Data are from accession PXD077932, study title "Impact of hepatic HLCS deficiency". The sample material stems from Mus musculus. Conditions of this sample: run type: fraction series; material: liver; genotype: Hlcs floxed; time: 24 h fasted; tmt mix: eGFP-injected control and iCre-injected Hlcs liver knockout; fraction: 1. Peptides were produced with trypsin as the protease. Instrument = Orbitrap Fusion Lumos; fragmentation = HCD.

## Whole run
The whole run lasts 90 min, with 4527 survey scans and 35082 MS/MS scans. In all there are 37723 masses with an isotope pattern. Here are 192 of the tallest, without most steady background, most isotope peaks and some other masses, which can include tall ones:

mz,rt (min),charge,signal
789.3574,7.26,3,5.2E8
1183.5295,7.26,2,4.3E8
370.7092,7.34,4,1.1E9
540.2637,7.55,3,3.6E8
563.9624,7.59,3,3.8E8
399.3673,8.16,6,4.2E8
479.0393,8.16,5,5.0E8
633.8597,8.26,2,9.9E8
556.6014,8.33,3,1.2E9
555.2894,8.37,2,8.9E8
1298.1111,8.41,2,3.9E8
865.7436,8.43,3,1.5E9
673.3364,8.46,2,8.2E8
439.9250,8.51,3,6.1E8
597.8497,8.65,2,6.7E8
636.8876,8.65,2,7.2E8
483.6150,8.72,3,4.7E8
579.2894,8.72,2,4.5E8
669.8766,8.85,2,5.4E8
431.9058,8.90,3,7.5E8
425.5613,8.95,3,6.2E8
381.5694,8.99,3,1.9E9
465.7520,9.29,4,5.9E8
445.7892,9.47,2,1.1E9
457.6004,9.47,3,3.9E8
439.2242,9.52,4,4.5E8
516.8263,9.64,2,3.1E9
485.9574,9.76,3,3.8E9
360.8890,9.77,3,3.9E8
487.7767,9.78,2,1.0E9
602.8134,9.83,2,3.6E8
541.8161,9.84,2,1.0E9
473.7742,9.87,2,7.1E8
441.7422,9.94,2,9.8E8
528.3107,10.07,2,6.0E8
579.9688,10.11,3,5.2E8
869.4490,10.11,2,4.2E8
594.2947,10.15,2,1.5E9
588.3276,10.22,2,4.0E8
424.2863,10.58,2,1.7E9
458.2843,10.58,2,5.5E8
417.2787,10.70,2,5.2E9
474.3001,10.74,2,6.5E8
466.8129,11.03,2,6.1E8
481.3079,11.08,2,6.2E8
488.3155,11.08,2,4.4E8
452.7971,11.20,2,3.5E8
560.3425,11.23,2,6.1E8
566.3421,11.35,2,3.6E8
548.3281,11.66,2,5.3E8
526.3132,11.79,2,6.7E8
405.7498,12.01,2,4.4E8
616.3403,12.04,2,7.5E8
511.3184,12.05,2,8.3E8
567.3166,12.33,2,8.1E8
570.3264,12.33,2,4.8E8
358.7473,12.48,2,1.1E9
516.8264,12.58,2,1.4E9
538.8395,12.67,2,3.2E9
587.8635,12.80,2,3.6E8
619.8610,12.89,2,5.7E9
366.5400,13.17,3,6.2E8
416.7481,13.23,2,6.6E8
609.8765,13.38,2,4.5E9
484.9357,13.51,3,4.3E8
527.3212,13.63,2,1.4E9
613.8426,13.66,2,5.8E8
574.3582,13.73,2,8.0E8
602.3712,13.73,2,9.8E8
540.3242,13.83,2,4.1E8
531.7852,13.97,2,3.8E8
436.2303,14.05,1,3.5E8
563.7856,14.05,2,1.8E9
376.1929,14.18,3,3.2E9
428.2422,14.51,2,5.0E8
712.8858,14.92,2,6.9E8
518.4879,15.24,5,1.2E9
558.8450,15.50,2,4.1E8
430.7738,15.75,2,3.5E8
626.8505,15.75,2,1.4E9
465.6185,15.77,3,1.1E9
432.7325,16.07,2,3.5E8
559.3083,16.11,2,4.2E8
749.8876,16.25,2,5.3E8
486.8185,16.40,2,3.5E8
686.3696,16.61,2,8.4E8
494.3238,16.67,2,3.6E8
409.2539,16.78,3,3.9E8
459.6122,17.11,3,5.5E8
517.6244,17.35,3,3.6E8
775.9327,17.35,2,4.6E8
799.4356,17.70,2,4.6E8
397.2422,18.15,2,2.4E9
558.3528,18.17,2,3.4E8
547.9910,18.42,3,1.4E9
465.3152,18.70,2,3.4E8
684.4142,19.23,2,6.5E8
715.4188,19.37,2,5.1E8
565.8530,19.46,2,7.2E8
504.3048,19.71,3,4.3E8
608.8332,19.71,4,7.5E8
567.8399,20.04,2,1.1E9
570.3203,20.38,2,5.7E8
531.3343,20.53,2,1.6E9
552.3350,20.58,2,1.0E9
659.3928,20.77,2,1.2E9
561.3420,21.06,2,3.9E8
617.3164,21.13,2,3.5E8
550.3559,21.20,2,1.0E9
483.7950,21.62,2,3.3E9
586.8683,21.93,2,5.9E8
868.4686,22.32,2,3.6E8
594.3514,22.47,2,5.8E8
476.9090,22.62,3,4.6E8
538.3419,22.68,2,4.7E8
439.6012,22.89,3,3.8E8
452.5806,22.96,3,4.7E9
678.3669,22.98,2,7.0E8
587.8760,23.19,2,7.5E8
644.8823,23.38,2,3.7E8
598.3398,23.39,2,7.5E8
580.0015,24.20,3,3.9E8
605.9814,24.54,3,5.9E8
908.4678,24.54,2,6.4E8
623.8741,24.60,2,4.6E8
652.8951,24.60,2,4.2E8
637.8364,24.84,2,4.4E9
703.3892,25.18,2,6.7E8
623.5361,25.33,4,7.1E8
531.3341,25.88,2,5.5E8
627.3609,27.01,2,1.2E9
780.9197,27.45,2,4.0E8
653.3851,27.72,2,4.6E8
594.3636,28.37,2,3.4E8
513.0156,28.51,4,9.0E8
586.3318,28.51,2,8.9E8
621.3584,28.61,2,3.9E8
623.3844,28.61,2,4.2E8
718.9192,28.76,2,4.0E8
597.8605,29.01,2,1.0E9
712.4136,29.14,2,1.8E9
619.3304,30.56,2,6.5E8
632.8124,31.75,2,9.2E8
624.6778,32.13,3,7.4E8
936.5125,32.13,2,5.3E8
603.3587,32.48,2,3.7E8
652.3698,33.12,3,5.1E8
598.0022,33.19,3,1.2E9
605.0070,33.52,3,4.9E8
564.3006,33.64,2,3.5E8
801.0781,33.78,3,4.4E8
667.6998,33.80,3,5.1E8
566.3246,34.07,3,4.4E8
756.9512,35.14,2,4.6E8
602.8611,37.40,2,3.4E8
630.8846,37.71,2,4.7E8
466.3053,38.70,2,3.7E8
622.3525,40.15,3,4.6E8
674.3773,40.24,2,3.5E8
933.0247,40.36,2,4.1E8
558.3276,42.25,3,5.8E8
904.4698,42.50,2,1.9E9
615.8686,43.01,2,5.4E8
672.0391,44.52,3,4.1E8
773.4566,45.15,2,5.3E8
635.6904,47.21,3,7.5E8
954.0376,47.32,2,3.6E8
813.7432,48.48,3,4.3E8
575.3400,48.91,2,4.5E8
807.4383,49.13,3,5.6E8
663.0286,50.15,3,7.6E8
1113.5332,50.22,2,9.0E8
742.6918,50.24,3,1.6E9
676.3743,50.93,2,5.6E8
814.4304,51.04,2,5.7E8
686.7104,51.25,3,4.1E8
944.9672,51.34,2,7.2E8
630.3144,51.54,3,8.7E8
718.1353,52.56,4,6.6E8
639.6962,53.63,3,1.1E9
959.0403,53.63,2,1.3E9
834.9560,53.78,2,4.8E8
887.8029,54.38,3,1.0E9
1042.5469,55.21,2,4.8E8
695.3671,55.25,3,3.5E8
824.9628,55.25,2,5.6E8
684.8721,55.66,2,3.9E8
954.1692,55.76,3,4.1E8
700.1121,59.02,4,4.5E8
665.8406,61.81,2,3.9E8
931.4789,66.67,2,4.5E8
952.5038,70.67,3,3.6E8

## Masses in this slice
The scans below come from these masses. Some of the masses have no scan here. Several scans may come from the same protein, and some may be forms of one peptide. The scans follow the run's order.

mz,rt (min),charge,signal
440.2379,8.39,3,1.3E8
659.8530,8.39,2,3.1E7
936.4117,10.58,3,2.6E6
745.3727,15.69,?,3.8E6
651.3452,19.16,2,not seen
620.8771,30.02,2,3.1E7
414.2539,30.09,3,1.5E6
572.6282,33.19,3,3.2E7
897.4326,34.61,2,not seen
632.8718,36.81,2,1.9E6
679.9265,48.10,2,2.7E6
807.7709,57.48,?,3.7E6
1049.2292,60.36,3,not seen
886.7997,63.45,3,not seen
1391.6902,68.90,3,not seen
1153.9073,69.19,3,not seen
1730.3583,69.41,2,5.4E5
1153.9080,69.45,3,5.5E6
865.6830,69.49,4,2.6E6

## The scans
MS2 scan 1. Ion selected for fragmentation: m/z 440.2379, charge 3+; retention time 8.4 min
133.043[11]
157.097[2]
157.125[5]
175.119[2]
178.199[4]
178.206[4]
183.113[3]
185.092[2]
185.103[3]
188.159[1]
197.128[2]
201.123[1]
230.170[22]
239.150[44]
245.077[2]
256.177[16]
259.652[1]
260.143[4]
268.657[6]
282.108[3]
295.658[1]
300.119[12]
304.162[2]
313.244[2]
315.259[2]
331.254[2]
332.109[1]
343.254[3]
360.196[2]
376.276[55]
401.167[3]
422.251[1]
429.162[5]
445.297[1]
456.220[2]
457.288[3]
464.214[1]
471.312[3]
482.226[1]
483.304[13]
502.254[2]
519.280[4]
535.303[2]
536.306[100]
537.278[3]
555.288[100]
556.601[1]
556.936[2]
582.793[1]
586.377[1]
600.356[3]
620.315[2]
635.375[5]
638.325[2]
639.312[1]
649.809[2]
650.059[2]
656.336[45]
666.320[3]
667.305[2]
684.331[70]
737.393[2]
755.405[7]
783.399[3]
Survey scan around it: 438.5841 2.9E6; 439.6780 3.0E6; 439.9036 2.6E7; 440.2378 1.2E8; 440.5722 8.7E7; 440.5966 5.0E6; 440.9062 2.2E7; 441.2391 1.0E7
Possible identities:
1. VRPSDEVC(+57.02)K(+229.16) (confidence 99%)
Assigned peaks:
133.043	immonium C(cam)
157.097	PS-CO internal
185.092	PS internal
230.170	intact tag
239.150	b2-NH3
245.077	DE internal
256.177	b2
260.143	y2-NH3(2+)
268.657	y2(2+)
282.108	PSD-H2O internal
300.119	PSD internal
332.109	SDE internal
376.276	y1
422.251	b4-H2O
429.162	PSDE internal
456.220	RPSD internal
519.280	y2-NH3
536.306	y2
537.278	b5-H2O
555.288	b5
635.375	y3
656.336	a6
666.320	b6-H2O
667.305	b6-NH3
684.331	b6
755.405	a7
783.399	b7

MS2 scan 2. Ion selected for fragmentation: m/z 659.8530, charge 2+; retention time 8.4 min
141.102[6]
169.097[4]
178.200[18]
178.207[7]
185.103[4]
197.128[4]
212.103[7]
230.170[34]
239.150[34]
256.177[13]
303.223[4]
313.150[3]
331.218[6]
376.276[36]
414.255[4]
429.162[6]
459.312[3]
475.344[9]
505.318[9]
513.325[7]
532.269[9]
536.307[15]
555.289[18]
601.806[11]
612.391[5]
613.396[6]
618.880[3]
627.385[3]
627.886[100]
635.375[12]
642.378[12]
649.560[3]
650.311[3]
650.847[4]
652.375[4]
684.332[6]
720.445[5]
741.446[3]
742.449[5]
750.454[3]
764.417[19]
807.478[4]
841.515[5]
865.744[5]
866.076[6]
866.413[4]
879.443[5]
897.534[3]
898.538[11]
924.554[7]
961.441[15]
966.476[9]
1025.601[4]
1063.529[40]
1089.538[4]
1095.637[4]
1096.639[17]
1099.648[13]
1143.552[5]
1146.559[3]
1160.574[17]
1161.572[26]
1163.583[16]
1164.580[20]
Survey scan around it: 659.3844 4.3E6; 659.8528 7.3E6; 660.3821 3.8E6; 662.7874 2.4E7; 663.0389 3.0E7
The same neutral mass as scan 1, at another charge and at about the same time. Shared peaks include scan 1's b2, b5, b6, y1, y2 and y3.
Possible identities:
1. VRPSDEVC(+57.02)K(+229.16) (confidence 99%)
Assigned peaks:
230.170	intact tag
239.150	b2-NH3
256.177	b2
376.276	y1
429.162	PSDE internal
532.269	y7(2+)
536.307	y2
555.289	b5
601.806	y8-NH3(2+)
635.375	y3
650.847	precursor-H2O(2+)
684.332	b6
764.417	y4
879.443	y5
966.476	y6
1063.529	y7

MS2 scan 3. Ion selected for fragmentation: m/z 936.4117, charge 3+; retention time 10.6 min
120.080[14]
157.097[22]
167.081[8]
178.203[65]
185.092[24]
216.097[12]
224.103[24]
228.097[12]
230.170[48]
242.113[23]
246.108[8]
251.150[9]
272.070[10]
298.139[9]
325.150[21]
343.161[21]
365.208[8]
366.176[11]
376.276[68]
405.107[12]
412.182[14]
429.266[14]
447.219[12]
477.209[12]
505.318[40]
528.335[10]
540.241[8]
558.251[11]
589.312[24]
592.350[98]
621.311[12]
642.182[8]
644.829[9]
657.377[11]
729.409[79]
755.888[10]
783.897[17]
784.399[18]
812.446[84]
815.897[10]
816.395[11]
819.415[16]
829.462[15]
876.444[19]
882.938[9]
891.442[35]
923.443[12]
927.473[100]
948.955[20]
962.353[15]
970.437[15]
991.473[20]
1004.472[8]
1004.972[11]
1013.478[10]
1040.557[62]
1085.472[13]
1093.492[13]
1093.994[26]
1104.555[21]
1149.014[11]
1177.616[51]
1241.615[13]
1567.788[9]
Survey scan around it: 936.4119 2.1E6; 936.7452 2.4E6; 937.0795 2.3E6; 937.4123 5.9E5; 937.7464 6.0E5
Possible identities:
1. PSGTSQC(+57.02)EDGSAGGFQHLDM(+15.99)HSEK(+229.16) (confidence 99%)
Assigned peaks:
120.080	immonium F
157.097	a2
167.081	b2-H2O
185.092	b2
216.097	SQ internal
224.103	b3-H2O
228.097	SGT-H2O internal
230.170	intact tag
242.113	b3
246.108	SGT internal
251.150	HL internal
325.150	b4-H2O
343.161	b4
365.208	y4(2+)
366.176	HLD internal
376.276	y1
405.107	C(+57.02)ED internal
412.182	b5-H2O
505.318	y2
540.241	b6-H2O
558.251	b6
589.312	y8-CH4SO(2+)
592.350	y3
621.311	y8(2+)
729.409	y4
783.897	y12-CH4SO(2+)
784.399	y12-CH4SO(2+) isotope
812.446	y5-CH4SO
815.897	y12(2+)
816.395	y12(2+) isotope
876.444	y5
891.442	y15-CH4SO(2+)
923.443	y15(2+)
927.473	y6-CH4SO
962.353	b9
991.473	y6
1040.557	y7-CH4SO
1104.555	y7
1177.616	y8-CH4SO
1241.615	y8

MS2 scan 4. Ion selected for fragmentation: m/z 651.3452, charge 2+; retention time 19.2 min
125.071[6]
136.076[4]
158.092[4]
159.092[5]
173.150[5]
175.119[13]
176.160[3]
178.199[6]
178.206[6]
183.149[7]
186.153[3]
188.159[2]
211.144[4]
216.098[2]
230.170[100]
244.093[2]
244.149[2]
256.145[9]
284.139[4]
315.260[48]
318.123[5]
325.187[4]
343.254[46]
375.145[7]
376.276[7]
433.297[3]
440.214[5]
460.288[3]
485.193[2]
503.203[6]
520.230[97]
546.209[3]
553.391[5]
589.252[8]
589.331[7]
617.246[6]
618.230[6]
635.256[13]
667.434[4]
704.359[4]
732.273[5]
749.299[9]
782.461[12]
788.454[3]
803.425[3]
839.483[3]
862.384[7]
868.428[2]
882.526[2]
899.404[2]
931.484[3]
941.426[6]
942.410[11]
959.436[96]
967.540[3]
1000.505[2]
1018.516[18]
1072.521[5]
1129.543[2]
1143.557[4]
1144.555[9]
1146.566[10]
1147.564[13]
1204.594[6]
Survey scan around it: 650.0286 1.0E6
Possible identities:
1. (+229.16)-IPLNN(+0.98)GAGC(+57.02)R (confidence 99%)
Assigned peaks:
158.092	y1-NH3
175.119	y1
183.149	PL-CO internal
211.144	PL internal
230.170	intact tag
244.093	N(+0.98)GA internal
315.260	a1
318.123	y2-NH3
325.187	PLN internal
343.254	b1
375.145	y3-NH3
440.214	PLNN(+0.98) internal
503.203	y5-NH3
520.230	y5
553.391	b3
618.230	y6-NH3
635.256	y6
667.434	b4
732.273	y7-NH3
749.299	y7
782.461	b5
839.483	b6
862.384	y8
942.410	y9-NH3
959.436	y9
967.540	b8

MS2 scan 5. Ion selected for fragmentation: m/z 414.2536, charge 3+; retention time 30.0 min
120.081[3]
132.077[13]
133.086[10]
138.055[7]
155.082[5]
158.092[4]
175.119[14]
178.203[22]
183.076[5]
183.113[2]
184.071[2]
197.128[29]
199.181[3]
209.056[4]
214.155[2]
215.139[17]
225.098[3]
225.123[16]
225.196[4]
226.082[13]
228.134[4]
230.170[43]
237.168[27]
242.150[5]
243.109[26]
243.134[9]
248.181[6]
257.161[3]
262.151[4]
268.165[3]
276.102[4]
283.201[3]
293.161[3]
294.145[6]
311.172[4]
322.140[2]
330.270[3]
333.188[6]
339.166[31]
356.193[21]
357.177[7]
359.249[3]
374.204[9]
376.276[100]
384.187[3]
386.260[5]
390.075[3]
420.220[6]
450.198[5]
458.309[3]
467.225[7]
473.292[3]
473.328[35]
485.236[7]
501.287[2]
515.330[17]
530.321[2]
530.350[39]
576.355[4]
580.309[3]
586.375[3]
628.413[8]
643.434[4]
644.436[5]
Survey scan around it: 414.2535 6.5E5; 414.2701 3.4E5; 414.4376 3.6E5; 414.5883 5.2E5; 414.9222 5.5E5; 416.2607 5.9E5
Possible identities:
1. ELNQLLGPK(+229.16) (confidence 99%)
Assigned peaks:
155.082	GP internal
214.155	QL-CO internal
215.139	a2
225.123	b2-H2O
228.134	LN internal
230.170	intact tag
237.168	y2(2+)
242.150	QL internal
243.109	NQ internal
243.134	b2
268.165	LGP internal
339.166	b3-H2O
356.193	LNQ internal
357.177	b3
359.249	y1-NH3
376.276	y1
467.225	b4-H2O
473.328	y2
485.236	b4
530.350	y3
580.309	b5-H2O
643.434	y4

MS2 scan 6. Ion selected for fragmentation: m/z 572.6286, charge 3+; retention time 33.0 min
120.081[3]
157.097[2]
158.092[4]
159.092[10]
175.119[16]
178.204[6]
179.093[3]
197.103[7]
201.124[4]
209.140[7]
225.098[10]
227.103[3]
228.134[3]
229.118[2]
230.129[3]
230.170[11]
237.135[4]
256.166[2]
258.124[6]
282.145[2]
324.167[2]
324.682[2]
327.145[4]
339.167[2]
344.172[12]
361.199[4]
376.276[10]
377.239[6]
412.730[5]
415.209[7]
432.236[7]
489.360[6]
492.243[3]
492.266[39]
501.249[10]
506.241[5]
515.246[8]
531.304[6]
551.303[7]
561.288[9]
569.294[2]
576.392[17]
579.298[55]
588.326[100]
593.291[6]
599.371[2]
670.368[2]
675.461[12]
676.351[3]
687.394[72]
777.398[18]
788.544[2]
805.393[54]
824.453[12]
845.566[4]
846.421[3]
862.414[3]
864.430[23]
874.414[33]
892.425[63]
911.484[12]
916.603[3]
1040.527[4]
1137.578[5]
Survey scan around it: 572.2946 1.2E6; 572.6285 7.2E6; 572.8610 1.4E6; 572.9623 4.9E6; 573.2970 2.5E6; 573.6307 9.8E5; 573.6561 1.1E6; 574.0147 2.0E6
Possible identities:
1. (+229.16)-FDSPESHVGVAWR (confidence 99%)
Assigned peaks:
120.081	immonium F
157.097	VG internal
158.092	y1-NH3
159.092	immonium W
175.119	y1
197.103	SH-CO internal
209.140	HV-CO internal
225.098	SH internal
227.103	PE internal
228.134	GVA internal
230.129	AW-CO internal
230.170	intact tag
237.135	HV internal
256.166	VGV internal
258.124	AW internal
324.167	SHV internal
344.172	y2-NH3
361.199	y2
377.239	b1
412.730	y7(2+)
415.209	y3-NH3
432.236	y3
492.266	b2
506.241	b7-H2O(2+)
515.246	b7(2+)
531.304	y4
551.303	a3
561.288	b3-H2O
569.294	y10(2+)
579.298	b3
588.326	y5
593.291	b9(2+)
670.368	y6-NH3
676.351	b4
687.394	y6
777.398	a5
805.393	b5
824.453	y7
864.430	a6
874.414	b6-H2O
892.425	b6
911.484	y8
1040.527	y9
1137.578	y10

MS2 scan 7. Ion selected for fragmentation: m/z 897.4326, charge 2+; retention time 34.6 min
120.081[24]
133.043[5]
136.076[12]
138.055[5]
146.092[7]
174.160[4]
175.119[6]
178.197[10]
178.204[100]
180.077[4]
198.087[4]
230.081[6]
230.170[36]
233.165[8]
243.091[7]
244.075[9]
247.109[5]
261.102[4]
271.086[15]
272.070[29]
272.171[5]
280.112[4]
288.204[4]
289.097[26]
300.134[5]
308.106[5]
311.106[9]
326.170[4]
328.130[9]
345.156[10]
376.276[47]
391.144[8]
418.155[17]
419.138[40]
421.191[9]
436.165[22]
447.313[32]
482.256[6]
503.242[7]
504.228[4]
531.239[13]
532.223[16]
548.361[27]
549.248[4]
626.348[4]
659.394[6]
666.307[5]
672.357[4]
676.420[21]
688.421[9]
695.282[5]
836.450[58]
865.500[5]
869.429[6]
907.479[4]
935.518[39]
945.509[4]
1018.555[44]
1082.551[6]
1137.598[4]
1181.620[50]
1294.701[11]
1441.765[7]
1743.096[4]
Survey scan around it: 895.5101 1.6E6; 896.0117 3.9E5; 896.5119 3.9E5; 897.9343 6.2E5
Possible identities:
1. QC(+57.02)FLYM(+15.99)VC(+57.02)QTAK(+229.16) (confidence 99%)
Assigned peaks:
120.081	immonium F
133.043	immonium C(cam)
136.076	immonium Y
230.170	intact tag
247.109	M(+15.99)V internal
261.102	a2
271.086	b2-H2O
272.070	b2-NH3
280.112	C(+57.02)F-CO internal
289.097	b2
308.106	C(+57.02)F internal
311.106	YM(+15.99) internal
376.276	y1
418.155	b3-H2O
419.138	b3-NH3
421.191	C(+57.02)FL internal
436.165	b3
447.313	y2
531.239	b4-H2O
532.223	b4-NH3
548.361	y3
549.248	b4
659.394	y4-NH3
676.420	y4
695.282	b5-NH3
836.450	y5
935.518	y6
1018.555	y7-CH4SO
1082.551	y7
1181.620	y8-CH4SO
1294.701	y9-CH4SO
1441.765	y10-CH4SO

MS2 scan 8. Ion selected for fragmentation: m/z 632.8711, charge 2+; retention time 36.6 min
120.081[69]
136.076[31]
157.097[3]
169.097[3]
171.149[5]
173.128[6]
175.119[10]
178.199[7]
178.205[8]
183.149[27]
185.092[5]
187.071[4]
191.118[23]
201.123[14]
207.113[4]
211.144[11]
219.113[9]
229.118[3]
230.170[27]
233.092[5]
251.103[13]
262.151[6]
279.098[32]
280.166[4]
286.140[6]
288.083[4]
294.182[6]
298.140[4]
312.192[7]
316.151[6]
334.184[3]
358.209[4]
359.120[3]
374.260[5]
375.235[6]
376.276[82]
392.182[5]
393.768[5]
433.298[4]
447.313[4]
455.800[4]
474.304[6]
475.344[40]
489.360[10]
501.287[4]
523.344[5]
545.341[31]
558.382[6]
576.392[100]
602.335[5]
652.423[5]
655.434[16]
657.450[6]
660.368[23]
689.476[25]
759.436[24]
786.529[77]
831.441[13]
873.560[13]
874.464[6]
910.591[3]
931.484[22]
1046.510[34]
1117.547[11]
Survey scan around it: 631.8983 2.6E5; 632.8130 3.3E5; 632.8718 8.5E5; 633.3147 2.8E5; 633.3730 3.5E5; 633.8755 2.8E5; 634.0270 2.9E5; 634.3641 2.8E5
Possible identities:
1. YDLSPITVK(+229.16) (confidence 99%)
Assigned peaks:
136.076	immonium Y
157.097	SP-CO internal
173.128	LS-CO internal
183.149	PI-CO internal
185.092	SP internal
201.123	LS internal
211.144	PI internal
229.118	DL internal
230.170	intact tag
251.103	a2
279.098	b2
294.182	PIT-H2O internal
298.140	DLS-H2O internal
312.192	PIT internal
316.151	DLS internal
376.276	y1
392.182	b3
393.768	y5(2+)
475.344	y2
558.382	y3-H2O
576.392	y3
689.476	y4
786.529	y5
873.560	y6

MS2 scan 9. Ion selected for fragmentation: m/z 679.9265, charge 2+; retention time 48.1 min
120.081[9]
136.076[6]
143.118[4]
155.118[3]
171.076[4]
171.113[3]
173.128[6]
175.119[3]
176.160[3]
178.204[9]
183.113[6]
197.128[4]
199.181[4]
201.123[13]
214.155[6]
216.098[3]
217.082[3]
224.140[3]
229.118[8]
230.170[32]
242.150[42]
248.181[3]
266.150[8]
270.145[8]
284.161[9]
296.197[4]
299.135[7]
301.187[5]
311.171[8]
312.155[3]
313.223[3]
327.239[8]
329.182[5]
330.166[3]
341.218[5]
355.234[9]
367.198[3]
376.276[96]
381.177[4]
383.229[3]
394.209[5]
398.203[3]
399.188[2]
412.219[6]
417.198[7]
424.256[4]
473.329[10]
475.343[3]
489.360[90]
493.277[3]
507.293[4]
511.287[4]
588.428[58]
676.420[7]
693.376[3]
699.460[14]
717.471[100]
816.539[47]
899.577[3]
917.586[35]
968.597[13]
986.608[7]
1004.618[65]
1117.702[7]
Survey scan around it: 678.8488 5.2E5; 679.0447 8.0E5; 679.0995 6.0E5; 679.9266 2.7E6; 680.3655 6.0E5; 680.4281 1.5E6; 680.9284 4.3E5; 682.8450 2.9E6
Possible identities:
1. AGIISTVEVLK(+229.16) (confidence 99%)
Assigned peaks:
143.118	GI-CO internal
171.113	GI internal
173.128	IS-CO internal
183.113	IS-H2O internal
201.123	IS internal
214.155	a3
224.140	b3-H2O
229.118	VE internal
230.170	intact tag
242.150	b3
312.155	TVE-H2O internal
327.239	a4
330.166	TVE internal
355.234	b4
376.276	y1
417.198	STVE internal
424.256	b5-H2O
489.360	y2
588.428	y3
699.460	y4-H2O
717.471	y4
816.539	y5
899.577	y6-H2O
917.586	y6
986.608	y7-H2O
1004.618	y7
1117.702	y8

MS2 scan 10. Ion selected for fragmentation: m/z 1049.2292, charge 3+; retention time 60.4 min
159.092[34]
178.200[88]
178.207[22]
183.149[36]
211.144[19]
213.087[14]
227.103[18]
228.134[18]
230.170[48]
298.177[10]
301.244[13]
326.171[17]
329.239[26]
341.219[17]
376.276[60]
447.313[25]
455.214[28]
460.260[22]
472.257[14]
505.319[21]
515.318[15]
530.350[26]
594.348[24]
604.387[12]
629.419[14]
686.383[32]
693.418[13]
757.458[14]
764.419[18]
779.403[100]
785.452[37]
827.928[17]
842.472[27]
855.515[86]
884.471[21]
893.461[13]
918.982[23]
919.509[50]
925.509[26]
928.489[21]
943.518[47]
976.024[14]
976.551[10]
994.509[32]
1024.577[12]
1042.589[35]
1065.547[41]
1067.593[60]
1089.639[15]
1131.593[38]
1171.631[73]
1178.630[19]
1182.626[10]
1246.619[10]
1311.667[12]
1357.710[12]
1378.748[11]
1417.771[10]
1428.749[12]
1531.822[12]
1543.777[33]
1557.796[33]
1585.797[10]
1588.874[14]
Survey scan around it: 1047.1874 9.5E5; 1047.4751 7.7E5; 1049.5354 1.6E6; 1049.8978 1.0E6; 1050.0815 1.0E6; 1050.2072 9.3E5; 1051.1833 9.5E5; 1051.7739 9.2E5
Possible identities:
1. (+229.16)-AIEREDVETGLDPLSLLATEC(+57.02)VEK(+229.16) (confidence 99%)
Assigned peaks:
183.149	PL-CO internal
211.144	PL internal
213.087	DP internal
230.170	intact tag
298.177	PLS internal
326.171	LDP internal
341.219	b4-H2O(2+)
376.276	y1
472.257	b6(2+)
505.319	y2
604.387	y3
764.419	y4
779.403	b12(2+)
827.928	b13(2+)
884.471	b14(2+)
893.461	y5
918.982	b15-H2O(2+)
976.024	b16-NH3(2+)
994.509	y6
1065.547	y7
1067.593	b18-H2O(2+)
1178.630	y8
1182.626	b20-H2O(2+)
1311.667	b10-H2O
1378.748	y10
1557.796	b12
1588.874	y12

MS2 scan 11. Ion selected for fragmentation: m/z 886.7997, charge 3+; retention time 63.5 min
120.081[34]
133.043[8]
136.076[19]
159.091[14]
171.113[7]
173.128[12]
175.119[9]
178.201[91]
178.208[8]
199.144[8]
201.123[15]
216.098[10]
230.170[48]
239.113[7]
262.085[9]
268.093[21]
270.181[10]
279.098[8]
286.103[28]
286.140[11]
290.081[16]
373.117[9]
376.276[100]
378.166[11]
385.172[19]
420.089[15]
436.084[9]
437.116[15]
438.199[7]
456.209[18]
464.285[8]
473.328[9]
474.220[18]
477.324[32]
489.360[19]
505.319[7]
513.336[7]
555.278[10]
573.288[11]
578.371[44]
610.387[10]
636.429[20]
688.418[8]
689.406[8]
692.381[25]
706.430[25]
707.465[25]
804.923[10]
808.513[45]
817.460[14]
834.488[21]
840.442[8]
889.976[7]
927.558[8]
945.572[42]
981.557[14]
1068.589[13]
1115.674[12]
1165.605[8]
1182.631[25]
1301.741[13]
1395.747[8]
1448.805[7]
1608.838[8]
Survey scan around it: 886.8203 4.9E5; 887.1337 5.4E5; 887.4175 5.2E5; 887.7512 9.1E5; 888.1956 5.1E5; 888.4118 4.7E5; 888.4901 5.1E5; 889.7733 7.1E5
Possible identities:
1. DSTVAVVVYDITNVNSFQQTTK(+229.16) (confidence 99%)
Assigned peaks:
120.081	immonium F
136.076	immonium Y
171.113	VA internal
173.128	TV-CO internal
199.144	VV internal
201.123	TV internal
216.098	TN internal
230.170	intact tag
270.181	VAV internal
279.098	YD internal
286.103	b3-H2O
376.276	y1
378.166	VYD internal
385.172	b4-H2O
456.209	b5-H2O
474.220	b5
477.324	y2
555.278	b6-H2O
573.288	b6
578.371	y3
688.418	y4-H2O
689.406	y4-NH3
706.430	y4
817.460	y5-NH3
834.488	y5
981.557	y6
1068.589	y7
1165.605	y8-NH3
1182.631	y8
1395.747	y10

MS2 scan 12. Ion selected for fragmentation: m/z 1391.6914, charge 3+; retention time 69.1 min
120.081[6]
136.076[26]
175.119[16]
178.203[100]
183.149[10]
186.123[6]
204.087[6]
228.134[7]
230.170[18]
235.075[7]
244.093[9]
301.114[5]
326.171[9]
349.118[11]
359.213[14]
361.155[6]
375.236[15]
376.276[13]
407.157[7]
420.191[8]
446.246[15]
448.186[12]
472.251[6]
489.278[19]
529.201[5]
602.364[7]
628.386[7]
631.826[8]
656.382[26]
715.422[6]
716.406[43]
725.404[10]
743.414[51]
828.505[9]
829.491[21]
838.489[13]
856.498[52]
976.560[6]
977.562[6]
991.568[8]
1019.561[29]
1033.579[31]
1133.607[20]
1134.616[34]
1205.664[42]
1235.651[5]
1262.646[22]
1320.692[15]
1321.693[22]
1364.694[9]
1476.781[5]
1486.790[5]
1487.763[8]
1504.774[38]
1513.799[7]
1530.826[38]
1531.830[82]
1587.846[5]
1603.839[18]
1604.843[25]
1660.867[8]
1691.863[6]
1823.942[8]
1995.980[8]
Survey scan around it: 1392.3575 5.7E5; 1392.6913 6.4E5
Possible identities:
1. (+229.16)-ESPLSLYNEELVSM(+15.99)NVQGDYEPIDATGFININSLR (confidence 99%)
Assigned peaks:
120.081	immonium F
136.076	immonium Y
175.119	y1
228.134	VQ internal
230.170	intact tag
235.075	SM(+15.99) internal
244.093	NE internal
301.114	QGD internal
326.171	PID internal
349.118	SM(+15.99)N internal
359.213	b1
361.155	M(+15.99)NV internal
375.236	y3
407.157	YNE internal
446.246	b2
448.186	VSM(+15.99)N internal
472.251	y4-NH3
489.278	y4
602.364	y5
628.386	a4
656.382	b4
715.422	a5
716.406	y6
725.404	b5-H2O
743.414	b5
828.505	a6
829.491	y7
838.489	b6-H2O
856.498	b6
976.560	y8
977.562	y8 isotope
991.568	a7
1019.561	b7
1033.579	y9
1133.607	b8
1205.664	y11
1262.646	b9
1320.692	y12
1321.693	y12 isotope
1476.781	a11
1504.774	b11
1513.799	y14-NH3
1530.826	y14
1603.839	b12
1604.843	b12 isotope

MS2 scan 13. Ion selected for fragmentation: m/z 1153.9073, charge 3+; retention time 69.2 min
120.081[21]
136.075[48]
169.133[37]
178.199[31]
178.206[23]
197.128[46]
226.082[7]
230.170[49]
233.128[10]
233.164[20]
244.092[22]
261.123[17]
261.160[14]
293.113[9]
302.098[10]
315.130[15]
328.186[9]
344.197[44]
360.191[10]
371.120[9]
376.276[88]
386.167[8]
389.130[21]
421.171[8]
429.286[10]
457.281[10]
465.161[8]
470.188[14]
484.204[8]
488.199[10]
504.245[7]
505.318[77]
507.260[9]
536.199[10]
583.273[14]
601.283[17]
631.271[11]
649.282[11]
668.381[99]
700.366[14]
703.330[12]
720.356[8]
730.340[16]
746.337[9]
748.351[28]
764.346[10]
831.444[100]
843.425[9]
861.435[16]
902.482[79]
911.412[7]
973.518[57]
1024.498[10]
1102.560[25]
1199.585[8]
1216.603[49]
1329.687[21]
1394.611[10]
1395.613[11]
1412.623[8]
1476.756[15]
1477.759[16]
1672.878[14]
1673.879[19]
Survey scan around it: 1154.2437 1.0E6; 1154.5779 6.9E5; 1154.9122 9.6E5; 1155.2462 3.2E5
Possible identities:
1. LFSGEDVLYEGDSIVYPVFINEAAYYEK(+229.16) (confidence 99%)
Assigned peaks:
120.081	immonium F
136.075	immonium Y
169.133	PV-CO internal
197.128	PV internal
226.082	NE-H2O internal
230.170	intact tag
233.128	YP-CO internal
233.164	a2
244.092	NE internal
261.123	YP internal
261.160	b2
293.113	YE internal
302.098	GED internal
315.130	NEA internal
328.186	DVL internal
344.197	PVF internal
360.191	VYP internal
376.276	y1
386.167	NEAA internal
389.130	SGED internal
421.171	FSGE internal
457.281	PVFI internal
465.161	YEGD internal
504.245	FINE internal
505.318	y2
507.260	YPVF internal
631.271	b6-H2O
649.282	b6
668.381	y3
700.366	PVFINE internal
720.356	a7
730.340	b7-H2O
748.351	b7
831.444	y4
843.425	b8-H2O
861.435	b8
902.482	y5
973.518	y6
1024.498	b9
1102.560	y7
1199.585	y8-NH3
1216.603	y8
1329.687	y9
1394.611	b13-H2O
1395.613	b13-H2O isotope
1412.623	b13
1476.756	y10
1477.759	y10 isotope
1672.878	y12
1673.879	y12 isotope

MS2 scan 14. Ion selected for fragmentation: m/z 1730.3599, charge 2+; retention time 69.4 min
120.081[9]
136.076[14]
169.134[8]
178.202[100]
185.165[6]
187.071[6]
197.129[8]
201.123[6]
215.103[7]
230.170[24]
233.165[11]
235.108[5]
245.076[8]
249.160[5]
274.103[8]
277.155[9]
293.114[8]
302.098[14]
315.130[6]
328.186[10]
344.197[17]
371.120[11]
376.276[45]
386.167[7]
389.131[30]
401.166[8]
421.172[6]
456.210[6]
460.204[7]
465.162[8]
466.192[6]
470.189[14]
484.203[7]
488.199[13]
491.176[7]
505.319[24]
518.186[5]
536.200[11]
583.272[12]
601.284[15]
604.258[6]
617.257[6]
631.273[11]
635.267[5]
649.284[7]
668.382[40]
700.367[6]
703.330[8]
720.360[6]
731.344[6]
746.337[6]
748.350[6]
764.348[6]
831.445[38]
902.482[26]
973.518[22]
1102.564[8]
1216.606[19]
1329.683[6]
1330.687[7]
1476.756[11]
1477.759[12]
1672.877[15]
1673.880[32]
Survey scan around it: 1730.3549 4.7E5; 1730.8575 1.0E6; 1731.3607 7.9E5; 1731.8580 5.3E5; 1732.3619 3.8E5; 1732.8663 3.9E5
Same neutral mass as scan 13, in a different charge state and at about the same time. Shared peaks include scan 13's y4, y5, y6, y7, y8, y9, y10 and y12.
Possible identities:
1. LFSGEDVLYEGDSIVYPVFINEAAYYEK(+229.16) (confidence 90%)
Assigned peaks:
120.081	immonium F
136.076	immonium Y
230.170	intact tag
233.165	a2
274.103	SGE internal
302.098	GED internal
315.130	NEA internal
328.186	DVL internal
344.197	PVF internal
376.276	y1
386.167	NEAA internal
389.131	SGED internal
401.166	GEDV internal
421.172	FSGE internal
465.162	YEGD internal
505.319	y2
631.273	b6-H2O
649.284	b6
668.382	y3
700.367	PVFINE internal
720.360	a7
748.350	b7
831.445	y4
902.482	y5
973.518	y6
1102.564	y7
1216.606	y8
1329.683	y9
1330.687	y9 isotope
1476.756	y10
1477.759	y10 isotope
1672.877	y12

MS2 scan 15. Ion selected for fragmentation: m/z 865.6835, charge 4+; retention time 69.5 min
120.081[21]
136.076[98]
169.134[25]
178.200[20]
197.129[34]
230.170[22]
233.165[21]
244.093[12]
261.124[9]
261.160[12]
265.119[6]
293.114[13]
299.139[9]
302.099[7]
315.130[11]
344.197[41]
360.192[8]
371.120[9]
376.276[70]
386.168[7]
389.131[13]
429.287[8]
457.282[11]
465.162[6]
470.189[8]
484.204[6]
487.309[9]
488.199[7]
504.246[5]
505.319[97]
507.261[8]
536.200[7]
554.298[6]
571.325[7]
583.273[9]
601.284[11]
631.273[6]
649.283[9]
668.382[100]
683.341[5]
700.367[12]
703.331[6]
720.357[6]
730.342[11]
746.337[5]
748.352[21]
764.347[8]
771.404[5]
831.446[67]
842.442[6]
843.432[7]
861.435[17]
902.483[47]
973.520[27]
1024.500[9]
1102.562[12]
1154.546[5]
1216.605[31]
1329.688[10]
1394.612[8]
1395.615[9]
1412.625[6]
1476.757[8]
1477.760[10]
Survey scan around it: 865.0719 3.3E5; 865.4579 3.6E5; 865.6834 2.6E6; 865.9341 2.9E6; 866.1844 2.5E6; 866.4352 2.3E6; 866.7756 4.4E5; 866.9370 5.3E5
The same neutral mass as scan 14, in a different charge state and at about the same time. Shared peaks include that scan's y3, y4, y5, y6, y7, y8, y9 and y10.
Possible identities:
1. LFSGEDVLYEGDSIVYPVFINEAAYYEK(+229.16) (confidence 99%)
Assigned peaks:
120.081	immonium F
136.076	immonium Y
169.134	PV-CO internal
197.129	PV internal
230.170	intact tag
233.165	a2
244.093	NE internal
261.124	YP internal
261.160	b2
265.119	YE-CO internal
293.114	YE internal
302.099	GED internal
315.130	NEA internal
344.197	PVF internal
360.192	VYP internal
376.276	y1
386.168	NEAA internal
389.131	SGED internal
457.282	PVFI internal
465.162	YEGD internal
487.309	y2-H2O
504.246	FINE internal
505.319	y2
507.261	YPVF internal
571.325	PVFIN internal
631.273	b6-H2O
649.283	b6
668.382	y3
700.367	PVFINE internal
720.357	a7
730.342	b7-H2O
748.352	b7
831.446	y4
843.432	b8-H2O
861.435	b8
902.483	y5
973.520	y6
1024.500	b9
1102.562	y7
1216.605	y8
1329.688	y9
1394.612	b13-H2O
1395.615	b13-H2O isotope
1412.625	b13
1476.757	y10
1477.760	y10 isotope

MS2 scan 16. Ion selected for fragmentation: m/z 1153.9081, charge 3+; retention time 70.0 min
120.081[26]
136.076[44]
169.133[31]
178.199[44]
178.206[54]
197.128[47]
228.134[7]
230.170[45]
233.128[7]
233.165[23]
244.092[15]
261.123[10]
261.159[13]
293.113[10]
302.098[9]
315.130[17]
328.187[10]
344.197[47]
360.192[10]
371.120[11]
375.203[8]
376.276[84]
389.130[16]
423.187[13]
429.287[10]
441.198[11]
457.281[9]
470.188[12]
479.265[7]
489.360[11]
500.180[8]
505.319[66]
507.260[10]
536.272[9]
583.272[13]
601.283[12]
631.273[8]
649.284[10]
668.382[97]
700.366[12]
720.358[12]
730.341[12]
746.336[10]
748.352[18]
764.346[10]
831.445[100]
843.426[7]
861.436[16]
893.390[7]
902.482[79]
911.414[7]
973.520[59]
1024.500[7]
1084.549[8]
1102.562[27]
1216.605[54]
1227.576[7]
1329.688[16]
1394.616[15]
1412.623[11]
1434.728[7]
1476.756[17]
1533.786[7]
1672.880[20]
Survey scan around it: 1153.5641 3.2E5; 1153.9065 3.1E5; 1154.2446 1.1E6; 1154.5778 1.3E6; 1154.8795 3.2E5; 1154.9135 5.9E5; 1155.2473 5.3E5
Same precursor as scan 13. The peaks in common include scan 13's y4, y5, y6, y7, y8, y9, y10 and y12.
Possible identities:
1. LFSGEDVLYEGDSIVYPVFINEAAYYEK(+229.16) (confidence 99%)
Assigned peaks:
120.081	immonium F
136.076	immonium Y
169.133	PV-CO internal
197.128	PV internal
228.134	IN internal
230.170	intact tag
233.128	YP-CO internal
233.165	a2
244.092	NE internal
261.123	YP internal
261.159	b2
293.113	YE internal
302.098	GED internal
315.130	NEA internal
328.187	DVL internal
344.197	PVF internal
360.192	VYP internal
375.203	FIN internal
376.276	y1
389.130	SGED internal
457.281	PVFI internal
505.319	y2
507.260	YPVF internal
631.273	b6-H2O
649.284	b6
668.382	y3
700.366	PVFINE internal
720.358	a7
730.341	b7-H2O
748.352	b7
831.445	y4
843.426	b8-H2O
861.436	b8
902.482	y5
973.520	y6
1024.500	b9
1084.549	y7-H2O
1102.562	y7
1216.605	y8
1329.688	y9
1394.616	b13-H2O
1412.623	b13
1476.756	y10
1672.880	y12

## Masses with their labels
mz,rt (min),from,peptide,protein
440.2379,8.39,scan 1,VRPSDEVC(+57.02)K(+229.16),Cbs
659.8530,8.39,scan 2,VRPSDEVC(+57.02)K(+229.16),Cbs
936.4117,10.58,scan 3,PSGTSQC(+57.02)EDGSAGGFQHLDM(+15.99)HSEK(+229.16),Cbs
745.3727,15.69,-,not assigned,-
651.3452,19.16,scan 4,(+229.16)-IPLNN(+0.98)GAGC(+57.02)R,Ergic1
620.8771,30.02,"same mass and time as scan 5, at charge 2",ELNQLLGPK(+229.16),Acy3
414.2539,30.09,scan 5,ELNQLLGPK(+229.16),Acy3
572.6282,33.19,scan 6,(+229.16)-FDSPESHVGVAWR,Cbs
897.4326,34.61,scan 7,QC(+57.02)FLYM(+15.99)VC(+57.02)QTAK(+229.16),Keg1
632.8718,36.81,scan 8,YDLSPITVK(+229.16),Ergic1
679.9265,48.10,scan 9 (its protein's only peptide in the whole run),AGIISTVEVLK(+229.16),Npepps (rests on one peptide)
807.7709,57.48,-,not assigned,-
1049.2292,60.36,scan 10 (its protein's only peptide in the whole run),(+229.16)-AIEREDVETGLDPLSLLATEC(+57.02)VEK(+229.16),Dennd4c (rests on one peptide)
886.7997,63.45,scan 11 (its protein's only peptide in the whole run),DSTVAVVVYDITNVNSFQQTTK(+229.16),Rab6a (rests on one peptide)
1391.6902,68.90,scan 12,(+229.16)-ESPLSLYNEELVSM(+15.99)NVQGDYEPIDATGFININSLR,Ass1
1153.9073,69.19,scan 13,LFSGEDVLYEGDSIVYPVFINEAAYYEK(+229.16),Acy3
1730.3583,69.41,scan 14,LFSGEDVLYEGDSIVYPVFINEAAYYEK(+229.16),Acy3
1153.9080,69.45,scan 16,LFSGEDVLYEGDSIVYPVFINEAAYYEK(+229.16),Acy3
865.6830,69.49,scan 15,LFSGEDVLYEGDSIVYPVFINEAAYYEK(+229.16),Acy3

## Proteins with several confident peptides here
- Scans 1, 2, 3 and 6: 3 peptides of Cystathionine beta-synthase (Cbs, Q91WT9). These scans cover residues 2-25, 194-206 and 469-477 of its 561 residues.
- Scans 4 and 8: 2 peptides of Endoplasmic reticulum-Golgi intermediate compartment protein 1 (Ergic1, Q9DC16). These scans cover residues 107-116 and 233-241 of its 290 residues.
- Scans 5, 13, 14, 15 and 16: 2 peptides of N-acyl-aromatic-L-amino acid amidohydrolase (carboxylate-forming) (Acy3, Q91XE4). These scans cover residues 95-103 and 263-290 of its 318 residues.